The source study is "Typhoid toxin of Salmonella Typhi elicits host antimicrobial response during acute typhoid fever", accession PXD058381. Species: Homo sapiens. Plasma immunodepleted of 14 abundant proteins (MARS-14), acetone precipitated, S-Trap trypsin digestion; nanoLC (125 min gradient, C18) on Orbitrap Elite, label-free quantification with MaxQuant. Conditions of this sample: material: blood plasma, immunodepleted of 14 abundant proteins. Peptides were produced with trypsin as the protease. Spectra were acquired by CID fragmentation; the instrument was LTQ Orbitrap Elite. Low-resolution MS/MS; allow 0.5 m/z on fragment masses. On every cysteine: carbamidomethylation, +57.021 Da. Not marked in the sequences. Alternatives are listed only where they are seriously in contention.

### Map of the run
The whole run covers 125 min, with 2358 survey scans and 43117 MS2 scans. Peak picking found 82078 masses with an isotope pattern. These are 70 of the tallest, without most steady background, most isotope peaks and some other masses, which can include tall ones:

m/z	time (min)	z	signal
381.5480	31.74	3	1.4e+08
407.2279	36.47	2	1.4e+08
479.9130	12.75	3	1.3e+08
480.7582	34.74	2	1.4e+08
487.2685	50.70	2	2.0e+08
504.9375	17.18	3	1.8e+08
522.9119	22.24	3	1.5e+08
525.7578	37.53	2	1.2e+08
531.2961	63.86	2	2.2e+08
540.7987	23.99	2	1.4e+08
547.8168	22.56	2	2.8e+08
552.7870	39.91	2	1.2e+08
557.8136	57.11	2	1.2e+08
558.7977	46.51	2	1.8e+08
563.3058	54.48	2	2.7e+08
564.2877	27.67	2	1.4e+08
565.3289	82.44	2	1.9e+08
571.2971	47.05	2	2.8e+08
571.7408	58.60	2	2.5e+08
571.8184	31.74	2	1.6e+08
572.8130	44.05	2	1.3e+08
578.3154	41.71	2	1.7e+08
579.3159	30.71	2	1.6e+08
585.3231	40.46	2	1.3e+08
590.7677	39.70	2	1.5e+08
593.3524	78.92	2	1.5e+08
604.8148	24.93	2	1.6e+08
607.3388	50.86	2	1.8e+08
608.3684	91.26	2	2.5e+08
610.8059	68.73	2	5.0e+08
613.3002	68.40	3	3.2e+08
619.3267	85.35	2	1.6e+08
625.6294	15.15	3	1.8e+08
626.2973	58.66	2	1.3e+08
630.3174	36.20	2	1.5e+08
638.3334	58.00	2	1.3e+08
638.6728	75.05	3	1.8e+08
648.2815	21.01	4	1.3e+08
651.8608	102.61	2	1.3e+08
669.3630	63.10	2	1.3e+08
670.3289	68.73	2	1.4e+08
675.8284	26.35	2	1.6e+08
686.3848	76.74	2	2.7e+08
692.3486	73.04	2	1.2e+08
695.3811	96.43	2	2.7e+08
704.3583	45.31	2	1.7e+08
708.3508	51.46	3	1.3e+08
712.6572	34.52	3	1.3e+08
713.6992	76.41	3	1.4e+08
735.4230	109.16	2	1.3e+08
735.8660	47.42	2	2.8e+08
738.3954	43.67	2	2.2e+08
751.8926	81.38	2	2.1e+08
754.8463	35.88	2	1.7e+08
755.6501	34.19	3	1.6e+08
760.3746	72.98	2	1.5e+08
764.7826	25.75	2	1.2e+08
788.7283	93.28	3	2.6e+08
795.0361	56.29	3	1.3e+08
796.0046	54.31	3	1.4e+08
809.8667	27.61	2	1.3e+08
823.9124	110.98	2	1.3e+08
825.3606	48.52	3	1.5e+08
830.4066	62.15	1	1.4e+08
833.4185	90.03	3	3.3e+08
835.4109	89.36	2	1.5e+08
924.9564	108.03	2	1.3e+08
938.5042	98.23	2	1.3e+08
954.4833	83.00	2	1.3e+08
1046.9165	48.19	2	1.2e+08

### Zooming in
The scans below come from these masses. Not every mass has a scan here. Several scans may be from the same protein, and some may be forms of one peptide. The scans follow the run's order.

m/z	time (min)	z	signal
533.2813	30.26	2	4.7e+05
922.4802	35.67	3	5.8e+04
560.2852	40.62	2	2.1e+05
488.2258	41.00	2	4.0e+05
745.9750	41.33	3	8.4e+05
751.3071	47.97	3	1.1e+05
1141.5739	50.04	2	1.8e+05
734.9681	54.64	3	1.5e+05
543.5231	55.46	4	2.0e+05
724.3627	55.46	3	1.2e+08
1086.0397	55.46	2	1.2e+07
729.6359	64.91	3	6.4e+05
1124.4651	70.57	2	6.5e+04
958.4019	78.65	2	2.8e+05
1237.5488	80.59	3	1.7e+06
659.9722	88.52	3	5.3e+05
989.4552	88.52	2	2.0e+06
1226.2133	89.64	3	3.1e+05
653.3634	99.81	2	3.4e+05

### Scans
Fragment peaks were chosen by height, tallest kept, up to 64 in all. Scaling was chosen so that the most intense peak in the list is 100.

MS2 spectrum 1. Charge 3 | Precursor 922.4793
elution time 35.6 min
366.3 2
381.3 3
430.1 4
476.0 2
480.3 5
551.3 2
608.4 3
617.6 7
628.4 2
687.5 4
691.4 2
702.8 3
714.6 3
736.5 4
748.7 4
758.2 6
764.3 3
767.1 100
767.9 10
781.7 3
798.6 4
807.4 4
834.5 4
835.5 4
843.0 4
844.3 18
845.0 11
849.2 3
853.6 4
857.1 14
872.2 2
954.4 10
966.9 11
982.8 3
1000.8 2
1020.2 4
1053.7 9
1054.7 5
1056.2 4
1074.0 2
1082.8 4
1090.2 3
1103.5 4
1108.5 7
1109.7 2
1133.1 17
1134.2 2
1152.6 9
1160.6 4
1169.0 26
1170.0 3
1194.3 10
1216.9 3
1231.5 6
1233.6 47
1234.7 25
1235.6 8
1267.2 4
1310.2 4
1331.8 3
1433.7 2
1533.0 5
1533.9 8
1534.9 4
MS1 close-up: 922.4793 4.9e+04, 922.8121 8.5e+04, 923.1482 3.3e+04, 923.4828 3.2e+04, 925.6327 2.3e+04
Top candidate: YSKNILDRQDPPSVVVTSHQAPGEK (confident, 99%)
Assignments: {"767.1": "y15++", "1233.6": "b10", "1169.0": "b21++", "1234.7": "b10 iso1", "1133.1": "b20++", "857.1": "b15++", "966.9": "y18++", "954.4": "y9", "1194.3": "y22++", "1152.6": "y11", "1053.7": "y10", "1054.7": "y10 iso1", "807.4": "b14++", "834.5": "b7", "1310.2": "b24++", "691.4": "a6"}

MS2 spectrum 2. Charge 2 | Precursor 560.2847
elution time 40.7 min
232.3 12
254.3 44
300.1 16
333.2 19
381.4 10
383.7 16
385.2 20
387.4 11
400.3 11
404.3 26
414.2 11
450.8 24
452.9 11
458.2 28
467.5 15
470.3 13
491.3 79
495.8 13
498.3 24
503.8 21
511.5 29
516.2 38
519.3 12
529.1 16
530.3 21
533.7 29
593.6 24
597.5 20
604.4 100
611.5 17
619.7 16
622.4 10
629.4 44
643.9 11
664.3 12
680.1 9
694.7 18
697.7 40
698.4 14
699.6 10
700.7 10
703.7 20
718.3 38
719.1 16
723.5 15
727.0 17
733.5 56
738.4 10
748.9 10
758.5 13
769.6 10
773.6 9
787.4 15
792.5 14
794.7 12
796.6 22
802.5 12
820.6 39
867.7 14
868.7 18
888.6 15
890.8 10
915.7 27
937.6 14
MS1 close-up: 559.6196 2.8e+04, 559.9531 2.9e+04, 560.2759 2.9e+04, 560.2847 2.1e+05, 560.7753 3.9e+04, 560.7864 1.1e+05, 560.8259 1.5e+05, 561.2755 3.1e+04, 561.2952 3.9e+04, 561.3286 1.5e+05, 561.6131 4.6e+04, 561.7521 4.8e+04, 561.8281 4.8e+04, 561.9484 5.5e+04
Top candidate: ADLSELSATGR (confident, 99%)
Assignments: {"604.4": "y6", "491.3": "y5", "733.5": "y7", "629.4": "b6", "820.6": "y8", "516.2": "b5", "404.3": "y4", "498.3": "b5-H2O", "333.2": "y3", "300.1": "b3", "787.4": "b8", "467.5": "y9++", "888.6": "b9", "698.4": "b7-H2O", "232.3": "y2"}

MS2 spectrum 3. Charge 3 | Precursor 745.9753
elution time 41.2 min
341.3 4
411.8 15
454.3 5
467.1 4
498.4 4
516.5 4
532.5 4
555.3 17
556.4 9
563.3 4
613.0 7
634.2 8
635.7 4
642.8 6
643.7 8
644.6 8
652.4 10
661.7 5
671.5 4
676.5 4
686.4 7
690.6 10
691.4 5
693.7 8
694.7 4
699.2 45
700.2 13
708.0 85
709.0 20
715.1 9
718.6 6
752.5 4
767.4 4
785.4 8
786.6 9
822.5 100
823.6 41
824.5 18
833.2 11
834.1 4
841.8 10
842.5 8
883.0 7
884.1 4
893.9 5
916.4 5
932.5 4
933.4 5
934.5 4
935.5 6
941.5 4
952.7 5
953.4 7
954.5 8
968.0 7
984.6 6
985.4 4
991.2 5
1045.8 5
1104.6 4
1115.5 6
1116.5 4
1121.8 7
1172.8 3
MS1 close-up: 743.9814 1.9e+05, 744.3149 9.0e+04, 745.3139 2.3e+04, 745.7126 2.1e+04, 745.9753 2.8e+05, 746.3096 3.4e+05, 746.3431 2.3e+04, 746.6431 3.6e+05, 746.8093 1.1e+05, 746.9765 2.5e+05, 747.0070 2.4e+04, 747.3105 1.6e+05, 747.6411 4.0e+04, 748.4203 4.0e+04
Top candidate: MHSMNGFM[Oxidation]YGNQPGLTM[Oxidation]CK (leaning, 75%); else MHSM[Oxidation]NGFMYGNQPGLTM[Oxidation]CK (doubtful, 15%)
The fragments leave the site open.
Assignments under the best match: {"822.5": "y7", "708.0": "b12++", "699.2": "b12-H2O++ or b12-NH3++", "823.6": "y7 iso1", "555.3": "y4", "411.8": "y7++", "841.8": "b15++", "643.7": "b11++", "642.8": "y11++", "984.6": "y17++", "1115.5": "b9", "933.4": "y8-NH3", "454.3": "y3", "1116.5": "b9 iso1", "934.5": "y8-NH3 iso1"}

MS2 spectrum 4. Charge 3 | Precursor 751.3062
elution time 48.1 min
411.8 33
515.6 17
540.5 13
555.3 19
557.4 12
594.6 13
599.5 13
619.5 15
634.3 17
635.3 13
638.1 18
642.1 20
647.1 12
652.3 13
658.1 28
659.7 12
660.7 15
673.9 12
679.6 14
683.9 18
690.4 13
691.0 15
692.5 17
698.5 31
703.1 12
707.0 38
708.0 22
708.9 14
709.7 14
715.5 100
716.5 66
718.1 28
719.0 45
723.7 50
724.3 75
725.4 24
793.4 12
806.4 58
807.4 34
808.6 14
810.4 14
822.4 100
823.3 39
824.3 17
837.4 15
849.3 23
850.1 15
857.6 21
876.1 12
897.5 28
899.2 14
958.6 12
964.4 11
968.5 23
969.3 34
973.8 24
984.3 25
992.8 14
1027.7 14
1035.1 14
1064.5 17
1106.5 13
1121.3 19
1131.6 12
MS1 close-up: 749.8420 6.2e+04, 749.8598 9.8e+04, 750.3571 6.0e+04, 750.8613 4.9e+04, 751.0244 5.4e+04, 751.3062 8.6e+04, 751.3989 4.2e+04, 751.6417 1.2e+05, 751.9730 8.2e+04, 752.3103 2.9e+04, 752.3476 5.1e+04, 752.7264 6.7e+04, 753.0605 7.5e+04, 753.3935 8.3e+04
Top candidate: MHSM[Dioxidation]NGFMYGNQPGLTM[Oxidation]CK (tentative, 45%); else M[Dioxidation]HSMNGFMYGNQPGLTM[Oxidation]CK (doubtful, 35%); else MHSMNGFM[Dioxidation]YGNQPGLTM[Oxidation]CK (doubtful, 10%); else something unlisted (doubtful, 10%)
The fragments leave the site open.
Assignments under the best match: {"822.4": "y7", "823.3": "y7 iso1", "707.0": "b12-H2O++", "411.8": "y7++", "968.5": "b8", "849.3": "b15++", "555.3": "y4", "1064.5": "y9", "837.4": "b7", "810.4": "y14++", "992.8": "y17++", "690.4": "b6", "1131.6": "b9"}

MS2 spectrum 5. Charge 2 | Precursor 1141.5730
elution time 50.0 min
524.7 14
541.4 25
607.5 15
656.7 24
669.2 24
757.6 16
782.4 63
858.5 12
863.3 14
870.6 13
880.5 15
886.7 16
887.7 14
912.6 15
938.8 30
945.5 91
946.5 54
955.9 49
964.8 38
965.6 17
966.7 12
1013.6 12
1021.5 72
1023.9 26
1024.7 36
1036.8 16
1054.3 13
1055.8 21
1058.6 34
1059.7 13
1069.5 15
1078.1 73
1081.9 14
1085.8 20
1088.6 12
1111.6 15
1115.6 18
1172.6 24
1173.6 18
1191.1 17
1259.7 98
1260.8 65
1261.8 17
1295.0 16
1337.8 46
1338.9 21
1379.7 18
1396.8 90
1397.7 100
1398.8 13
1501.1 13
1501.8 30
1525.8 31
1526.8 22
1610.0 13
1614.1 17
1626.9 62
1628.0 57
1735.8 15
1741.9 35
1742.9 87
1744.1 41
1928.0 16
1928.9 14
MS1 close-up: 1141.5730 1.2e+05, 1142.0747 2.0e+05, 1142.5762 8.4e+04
Top candidate: KLISVDTEHSNIYLQN[Ammonia-loss]GPDR (tentative, 45%); else KLISVDTEHSNIYLQ[Ammonia-loss]NGPDR (doubtful, 25%); else something unlisted (doubtful, 30%)
The fragments leave the site open.
Assignments under the best match: {"1259.7": "y11", "945.5": "y8", "1396.8": "y12", "1260.8": "y11 iso1", "782.4": "y7", "1626.9": "y14", "1628.0": "y14 iso1", "946.5": "y8 iso1", "1337.8": "b12", "964.8": "y17++", "1741.9": "y15", "1058.6": "y9", "1525.8": "y13", "541.4": "y5 or b5", "656.7": "b6", "1172.6": "y10", "669.2": "y6", "1526.8": "y13 iso1", "1338.9": "b12 iso1", "1173.6": "y10 iso1", "1379.7": "y12-NH3", "1614.1": "b14", "1928.0": "y17", "757.6": "b7", "886.7": "b8", "1928.9": "y17 iso1", "1059.7": "y9 iso1", "1501.1": "b13", "858.5": "a8"}

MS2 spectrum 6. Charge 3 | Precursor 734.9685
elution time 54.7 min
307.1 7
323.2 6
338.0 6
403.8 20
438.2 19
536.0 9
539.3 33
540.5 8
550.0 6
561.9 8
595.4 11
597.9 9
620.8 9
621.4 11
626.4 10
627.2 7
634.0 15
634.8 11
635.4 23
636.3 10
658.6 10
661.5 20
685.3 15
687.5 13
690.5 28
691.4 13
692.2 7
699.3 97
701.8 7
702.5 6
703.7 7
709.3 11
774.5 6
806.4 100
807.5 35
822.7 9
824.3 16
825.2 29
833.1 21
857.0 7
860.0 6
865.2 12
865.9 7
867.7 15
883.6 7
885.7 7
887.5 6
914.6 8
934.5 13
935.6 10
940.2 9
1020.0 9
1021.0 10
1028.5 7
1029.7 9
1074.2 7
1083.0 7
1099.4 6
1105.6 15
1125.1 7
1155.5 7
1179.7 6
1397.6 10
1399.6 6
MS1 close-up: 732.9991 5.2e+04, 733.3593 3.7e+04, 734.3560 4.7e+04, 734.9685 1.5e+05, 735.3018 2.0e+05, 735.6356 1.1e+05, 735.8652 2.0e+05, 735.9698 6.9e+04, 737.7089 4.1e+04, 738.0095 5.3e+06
Top candidate: M[Oxidation]HSMN[Ammonia-loss]GFMYGNQPGLTMCK (doubtful, 35%); else MHSM[Oxidation]N[Ammonia-loss]GFMYGNQPGLTMCK (doubtful, 25%); else MHSMN[Ammonia-loss]GFM[Oxidation]YGNQPGLTMCK (doubtful, 10%); else something unlisted (doubtful, 30%)
The fragments leave the site open.
Assignments under the best match: {"806.4": "y7", "699.3": "b12++", "807.5": "y7 iso1", "539.3": "y4", "690.5": "b12-H2O++", "833.1": "b15++", "403.8": "y7++", "438.2": "y3", "1105.6": "y10", "934.5": "y8", "709.3": "y6", "1397.6": "b12", "940.2": "b17-H2O++ or b17-NH3++", "307.1": "y2", "883.6": "b16++", "1155.5": "b10", "1028.5": "y18++", "550.0": "b9++", "1399.6": "y12"}

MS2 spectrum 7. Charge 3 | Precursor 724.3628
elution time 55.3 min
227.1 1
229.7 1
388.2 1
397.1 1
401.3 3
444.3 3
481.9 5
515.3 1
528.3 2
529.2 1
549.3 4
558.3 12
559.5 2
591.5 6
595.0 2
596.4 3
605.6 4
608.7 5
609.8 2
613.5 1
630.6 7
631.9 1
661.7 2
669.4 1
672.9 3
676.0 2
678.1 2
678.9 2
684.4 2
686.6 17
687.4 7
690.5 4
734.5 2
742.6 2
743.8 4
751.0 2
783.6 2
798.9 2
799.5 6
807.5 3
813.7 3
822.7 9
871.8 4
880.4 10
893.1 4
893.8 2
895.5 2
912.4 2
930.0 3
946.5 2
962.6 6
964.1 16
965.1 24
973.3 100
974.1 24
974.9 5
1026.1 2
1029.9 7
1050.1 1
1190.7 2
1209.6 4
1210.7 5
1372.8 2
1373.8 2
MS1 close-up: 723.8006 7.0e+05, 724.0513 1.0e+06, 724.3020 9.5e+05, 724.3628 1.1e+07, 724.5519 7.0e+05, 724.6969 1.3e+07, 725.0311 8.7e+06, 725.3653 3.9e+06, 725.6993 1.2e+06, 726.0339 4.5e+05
Top candidate: LISVDTEHSNIYLQNGPDR (confident, 99%)
Assignments: {"973.3": "y17++", "686.6": "y6 or b12++", "964.1": "y17-H2O++", "558.3": "y5", "880.4": "y15++", "822.7": "y14++", "799.5": "y7", "962.6": "y8", "481.9": "y8++", "893.1": "b16++", "743.8": "b13++", "1209.6": "b11", "605.6": "b11++", "596.4": "b11-H2O++", "444.3": "y4", "807.5": "b14++", "734.5": "b13-H2O++", "1372.8": "b12", "678.1": "b12-H2O++", "895.5": "b8", "559.5": "y5 iso1", "1373.8": "b12 iso1"}

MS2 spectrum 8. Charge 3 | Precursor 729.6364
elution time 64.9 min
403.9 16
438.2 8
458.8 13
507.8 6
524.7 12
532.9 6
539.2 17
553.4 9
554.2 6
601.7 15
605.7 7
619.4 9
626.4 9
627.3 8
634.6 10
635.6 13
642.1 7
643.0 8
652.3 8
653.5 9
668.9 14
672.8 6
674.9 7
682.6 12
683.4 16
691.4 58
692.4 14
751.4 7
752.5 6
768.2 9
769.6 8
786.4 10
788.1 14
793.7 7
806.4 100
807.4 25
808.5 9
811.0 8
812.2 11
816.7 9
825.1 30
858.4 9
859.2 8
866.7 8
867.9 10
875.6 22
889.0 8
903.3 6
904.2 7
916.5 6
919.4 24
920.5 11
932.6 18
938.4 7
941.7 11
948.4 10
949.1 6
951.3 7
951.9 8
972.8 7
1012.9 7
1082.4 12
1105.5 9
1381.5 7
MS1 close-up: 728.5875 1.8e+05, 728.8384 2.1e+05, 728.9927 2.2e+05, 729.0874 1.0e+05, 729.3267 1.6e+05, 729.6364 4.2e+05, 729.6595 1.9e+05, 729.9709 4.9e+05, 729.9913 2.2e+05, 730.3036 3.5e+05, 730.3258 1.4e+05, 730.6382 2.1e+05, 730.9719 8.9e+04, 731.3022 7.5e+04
Top candidate: no reliable match

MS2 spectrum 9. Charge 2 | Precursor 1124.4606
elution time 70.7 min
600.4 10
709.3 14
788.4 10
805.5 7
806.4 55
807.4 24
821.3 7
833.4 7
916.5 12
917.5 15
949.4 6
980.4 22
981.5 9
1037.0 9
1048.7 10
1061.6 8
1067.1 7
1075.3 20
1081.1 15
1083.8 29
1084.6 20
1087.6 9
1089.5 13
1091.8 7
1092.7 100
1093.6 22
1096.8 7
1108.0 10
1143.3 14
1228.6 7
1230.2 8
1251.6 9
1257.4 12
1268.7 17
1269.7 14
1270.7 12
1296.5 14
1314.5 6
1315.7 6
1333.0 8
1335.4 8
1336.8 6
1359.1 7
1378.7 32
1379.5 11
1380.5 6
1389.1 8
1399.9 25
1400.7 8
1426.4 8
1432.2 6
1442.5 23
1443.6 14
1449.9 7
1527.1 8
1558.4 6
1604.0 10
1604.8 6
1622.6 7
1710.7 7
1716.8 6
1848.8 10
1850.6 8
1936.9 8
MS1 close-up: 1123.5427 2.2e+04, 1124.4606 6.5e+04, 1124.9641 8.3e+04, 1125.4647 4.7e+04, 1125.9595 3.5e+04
Top candidate: [Formyl]-M[Oxidation]HSMNGFMYGNQPGLTMCK (leaning, 80%); else [Formyl]-MHSM[Oxidation]NGFMYGNQPGLTMCK (doubtful, 5%); else something unlisted (doubtful, 15%)
The fragments leave the site open.
Assignments under the best match: {"806.4": "y7", "807.4": "y7 iso1", "1442.5": "b12", "980.4": "b8", "1268.7": "y11", "917.5": "y8-NH3", "1143.3": "b9", "1269.7": "y11 iso1", "709.3": "y6", "1443.6": "b12 iso1", "1296.5": "b11-H2O", "788.4": "y7-H2O", "1848.8": "y16", "1048.7": "y9", "1251.6": "y11-NH3", "981.5": "b8 iso1", "1087.6": "y10-H2O", "1037.0": "y18++", "821.3": "a7", "1314.5": "b11"}

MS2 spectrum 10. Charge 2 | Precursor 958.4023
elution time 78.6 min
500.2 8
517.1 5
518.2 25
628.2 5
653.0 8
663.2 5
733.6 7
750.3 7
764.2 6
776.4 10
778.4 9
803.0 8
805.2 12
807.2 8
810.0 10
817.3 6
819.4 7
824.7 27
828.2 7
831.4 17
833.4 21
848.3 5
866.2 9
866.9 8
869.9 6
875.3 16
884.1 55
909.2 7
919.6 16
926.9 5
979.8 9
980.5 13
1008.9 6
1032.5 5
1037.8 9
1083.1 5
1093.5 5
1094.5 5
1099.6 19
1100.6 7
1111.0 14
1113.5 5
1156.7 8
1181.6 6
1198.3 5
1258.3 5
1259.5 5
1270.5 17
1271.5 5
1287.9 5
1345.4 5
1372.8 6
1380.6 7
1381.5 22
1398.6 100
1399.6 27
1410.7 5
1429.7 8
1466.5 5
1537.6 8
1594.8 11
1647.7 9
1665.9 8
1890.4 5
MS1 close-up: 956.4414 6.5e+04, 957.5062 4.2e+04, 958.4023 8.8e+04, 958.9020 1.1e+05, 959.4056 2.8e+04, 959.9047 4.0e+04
Top candidate: MHSMNGFMYGNQPGLTM (confident, 99%)
Assignments: {"1398.6": "b12", "884.1": "b16++ or y16-H2O++", "1399.6": "b12 iso1", "518.2": "y5", "1381.5": "b12-NH3", "833.4": "b15++", "1099.6": "b9", "1270.5": "b11", "980.5": "y9", "805.2": "b7", "1647.7": "y15", "1156.7": "b10", "1429.7": "y13", "1665.9": "b15", "500.2": "y5-H2O", "1380.6": "b12-H2O", "1100.6": "b9 iso1", "817.3": "y8", "1093.5": "y10-H2O", "628.2": "y6-H2O", "1271.5": "b11 iso1", "1258.3": "y11"}

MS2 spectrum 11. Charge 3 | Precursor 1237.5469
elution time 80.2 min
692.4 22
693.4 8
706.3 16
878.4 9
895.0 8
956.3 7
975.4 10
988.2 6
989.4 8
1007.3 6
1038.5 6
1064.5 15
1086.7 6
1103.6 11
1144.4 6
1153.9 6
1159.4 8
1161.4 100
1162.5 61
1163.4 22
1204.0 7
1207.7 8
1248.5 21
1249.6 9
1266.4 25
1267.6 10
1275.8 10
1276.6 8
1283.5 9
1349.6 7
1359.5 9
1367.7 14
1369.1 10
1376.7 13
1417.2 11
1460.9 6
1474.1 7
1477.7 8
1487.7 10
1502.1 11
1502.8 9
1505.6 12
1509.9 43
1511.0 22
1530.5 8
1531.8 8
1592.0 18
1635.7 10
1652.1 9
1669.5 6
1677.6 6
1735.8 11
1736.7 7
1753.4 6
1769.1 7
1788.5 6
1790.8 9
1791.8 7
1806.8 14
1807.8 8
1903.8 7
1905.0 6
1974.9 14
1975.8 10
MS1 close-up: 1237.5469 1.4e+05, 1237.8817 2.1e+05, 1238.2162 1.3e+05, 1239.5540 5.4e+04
Top candidate: ADDKVYPGEQYTYM[Oxidation]LLATEEQSPGEGDGNCVTR at M+1 (fairly confident, 90%)
Assignments: {"1161.4": "y11", "1162.5": "y11 iso1", "1509.9": "y27++", "692.4": "b6", "1248.5": "y12", "706.3": "y6", "1064.5": "y10", "1367.7": "b12", "1806.8": "y17", "1974.9": "b17", "1376.7": "y13", "1505.6": "y14", "1735.8": "y16", "975.4": "b9", "1487.7": "y14-H2O", "1975.8": "b17 iso1", "878.4": "y8", "1249.6": "y12 iso1", "1790.8": "b15", "693.4": "b6 iso1", "895.0": "y17-H2O++", "989.4": "y9-H2O", "1530.5": "b13", "1807.8": "y17 iso1", "1791.8": "b15 iso1", "1903.8": "b16", "1349.6": "b12-H2O", "1736.7": "y16 iso1", "1677.6": "b14", "1007.3": "y9", "1905.0": "b16 iso1", "988.2": "b17++", "1753.4": "y31-H2O++", "1144.4": "y11-NH3", "1038.5": "b18++"}

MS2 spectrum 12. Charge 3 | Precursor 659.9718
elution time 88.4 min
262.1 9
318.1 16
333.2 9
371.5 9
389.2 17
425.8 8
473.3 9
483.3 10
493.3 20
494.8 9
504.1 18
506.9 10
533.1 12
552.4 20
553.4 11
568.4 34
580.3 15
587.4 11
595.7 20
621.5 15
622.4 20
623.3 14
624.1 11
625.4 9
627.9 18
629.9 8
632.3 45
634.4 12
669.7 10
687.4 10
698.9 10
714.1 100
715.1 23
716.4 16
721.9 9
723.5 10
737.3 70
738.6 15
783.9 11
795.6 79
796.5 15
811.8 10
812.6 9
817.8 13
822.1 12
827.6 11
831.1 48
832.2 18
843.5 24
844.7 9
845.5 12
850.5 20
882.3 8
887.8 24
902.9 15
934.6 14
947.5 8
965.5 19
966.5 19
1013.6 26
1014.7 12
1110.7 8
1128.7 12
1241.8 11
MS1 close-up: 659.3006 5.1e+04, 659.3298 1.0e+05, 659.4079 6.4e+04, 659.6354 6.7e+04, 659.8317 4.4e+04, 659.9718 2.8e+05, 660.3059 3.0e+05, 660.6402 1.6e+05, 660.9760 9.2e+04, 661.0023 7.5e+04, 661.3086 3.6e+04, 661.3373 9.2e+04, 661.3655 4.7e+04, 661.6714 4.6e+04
Top candidate: GFLAYYQAVDLDECASR (confident, 99%)
Assignments: {"714.1": "y12++", "795.6": "y13++", "737.3": "y6", "831.1": "y14++", "632.3": "y11++", "568.4": "y10++", "1013.6": "b9", "887.8": "y15++", "843.5": "b7", "552.4": "b5", "850.5": "y7", "622.4": "y5", "493.3": "y4", "965.5": "y8", "389.2": "b4", "318.1": "b3", "621.5": "b11++", "1014.7": "b9 iso1", "1128.7": "b10", "533.1": "y9++", "1241.8": "b11", "483.3": "y8++", "333.2": "y3", "844.7": "b7 iso1", "262.1": "y2", "425.8": "y7++"}

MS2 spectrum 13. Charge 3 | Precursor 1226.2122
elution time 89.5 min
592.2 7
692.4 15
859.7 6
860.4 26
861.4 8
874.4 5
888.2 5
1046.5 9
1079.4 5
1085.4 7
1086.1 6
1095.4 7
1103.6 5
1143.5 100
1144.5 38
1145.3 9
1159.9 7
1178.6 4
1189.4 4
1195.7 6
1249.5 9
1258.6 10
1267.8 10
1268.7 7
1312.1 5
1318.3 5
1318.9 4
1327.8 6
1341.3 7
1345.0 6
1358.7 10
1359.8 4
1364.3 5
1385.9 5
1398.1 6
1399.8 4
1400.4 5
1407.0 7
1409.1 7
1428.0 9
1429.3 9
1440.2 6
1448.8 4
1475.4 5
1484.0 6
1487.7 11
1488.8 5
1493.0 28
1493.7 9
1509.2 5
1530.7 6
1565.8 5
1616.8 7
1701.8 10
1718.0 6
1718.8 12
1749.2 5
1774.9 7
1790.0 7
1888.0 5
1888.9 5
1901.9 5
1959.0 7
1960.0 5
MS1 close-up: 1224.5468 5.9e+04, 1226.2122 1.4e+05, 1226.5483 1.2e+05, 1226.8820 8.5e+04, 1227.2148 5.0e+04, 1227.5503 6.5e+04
Top candidate: ADDKVYPGEQYTYMLLATEEQSPGEGDGN[Ammonia-loss]CVTR (doubtful, 30%); else something unlisted (leaning, 70%)
Assignments: {"1144.5": "y11", "1493.0": "y27++", "692.4": "b6", "1718.8": "y16", "1258.6": "b22-H2O++ or b22-NH3++", "1249.5": "b11-NH3", "861.4": "y8", "1774.9": "b15", "1959.0": "b17", "1086.1": "b19-H2O++", "1530.7": "b13", "1888.0": "b16", "1565.8": "y28-H2O++", "1960.0": "b17 iso1", "1888.9": "b16 iso1", "1103.6": "b10", "1399.8": "b25-H2O++"}

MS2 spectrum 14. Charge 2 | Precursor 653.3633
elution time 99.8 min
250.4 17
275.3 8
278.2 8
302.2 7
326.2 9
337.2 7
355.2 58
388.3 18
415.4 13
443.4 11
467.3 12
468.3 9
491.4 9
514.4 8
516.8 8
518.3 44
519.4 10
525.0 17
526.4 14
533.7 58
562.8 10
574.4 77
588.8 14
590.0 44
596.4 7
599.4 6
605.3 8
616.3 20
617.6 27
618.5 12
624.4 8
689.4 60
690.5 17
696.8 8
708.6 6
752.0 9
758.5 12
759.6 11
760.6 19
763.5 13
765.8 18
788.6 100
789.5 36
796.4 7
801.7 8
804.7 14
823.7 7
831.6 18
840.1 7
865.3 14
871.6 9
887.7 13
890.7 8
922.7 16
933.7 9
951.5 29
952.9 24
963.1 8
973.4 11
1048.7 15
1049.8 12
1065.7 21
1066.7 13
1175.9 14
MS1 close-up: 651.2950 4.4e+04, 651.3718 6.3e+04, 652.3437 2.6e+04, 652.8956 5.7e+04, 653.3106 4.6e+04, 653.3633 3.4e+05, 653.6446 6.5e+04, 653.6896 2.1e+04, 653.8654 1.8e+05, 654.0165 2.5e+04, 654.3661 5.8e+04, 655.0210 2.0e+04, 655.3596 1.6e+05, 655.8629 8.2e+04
Top candidate: [Formyl]-VLNYVDWIKK (fairly confident, 90%)
Assignments: {"788.6": "y6", "574.4": "y4", "689.4": "y5", "355.2": "b3", "533.7": "y8++", "518.3": "b4", "590.0": "y9++", "789.5": "y6 iso1", "951.5": "y7", "1065.7": "y8", "388.3": "y3", "690.5": "y5 iso1", "1066.7": "y8 iso1", "519.4": "b4 iso1", "275.3": "y2", "337.2": "b3-H2O", "599.4": "b5-H2O"}

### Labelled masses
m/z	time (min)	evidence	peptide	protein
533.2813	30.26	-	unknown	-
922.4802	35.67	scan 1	YSKNILDRQDPPSVVVTSHQAPGEK	AZGP1
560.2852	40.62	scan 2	ADLSELSATGR	SERPINA10
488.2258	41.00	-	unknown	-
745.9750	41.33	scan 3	MHSMNGFM[Oxidation]YGNQPGLTM[Oxidation]CK (site uncertain)	CP
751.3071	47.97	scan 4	MHSM[Dioxidation]NGFMYGNQPGLTM[Oxidation]CK (site uncertain)	CP
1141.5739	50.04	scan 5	KLISVDTEHSNIYLQN[Ammonia-loss]GPDR (only a guess)	CP, if the peptide is right
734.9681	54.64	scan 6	M[Oxidation]HSMN[Ammonia-loss]GFMYGNQPGLTMCK (only a guess)	CP, if the peptide is right
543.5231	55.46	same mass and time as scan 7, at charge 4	LISVDTEHSNIYLQNGPDR	CP
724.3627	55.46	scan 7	LISVDTEHSNIYLQNGPDR	CP
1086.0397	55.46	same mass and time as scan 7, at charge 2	LISVDTEHSNIYLQNGPDR	CP
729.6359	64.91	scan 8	unknown	-
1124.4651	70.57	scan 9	[Formyl]-M[Oxidation]HSMNGFMYGNQPGLTMCK (site uncertain)	CP
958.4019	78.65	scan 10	MHSMNGFMYGNQPGLTM	CP
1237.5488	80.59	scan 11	ADDKVYPGEQYTYM[Oxidation]LLATEEQSPGEGDGNCVTR at M+1	CP
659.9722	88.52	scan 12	GFLAYYQAVDLDECASR	C1R
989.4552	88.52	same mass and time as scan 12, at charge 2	GFLAYYQAVDLDECASR	C1R
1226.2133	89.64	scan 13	ADDKVYPGEQYTYMLLATEEQSPGEGDGN[Ammonia-loss]CVTR (only a guess)	CP, if the peptide is right
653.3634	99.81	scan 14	[Formyl]-VLNYVDWIKK	C1R

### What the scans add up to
- Scans 3, 4, 7, 9, 10 and 11: 4 peptides of Ceruloplasmin (CP, P00450). These scans cover residues 44-62, 145-177 and 620-638 of its 1065 residues. Scans 5, 6 and 13 may belong here too.
- Scans 12 and 14: 2 peptides of Complement C1r subcomponent (C1R, P00736). These scans cover residues 133-149 and 690-699 of its 705 residues.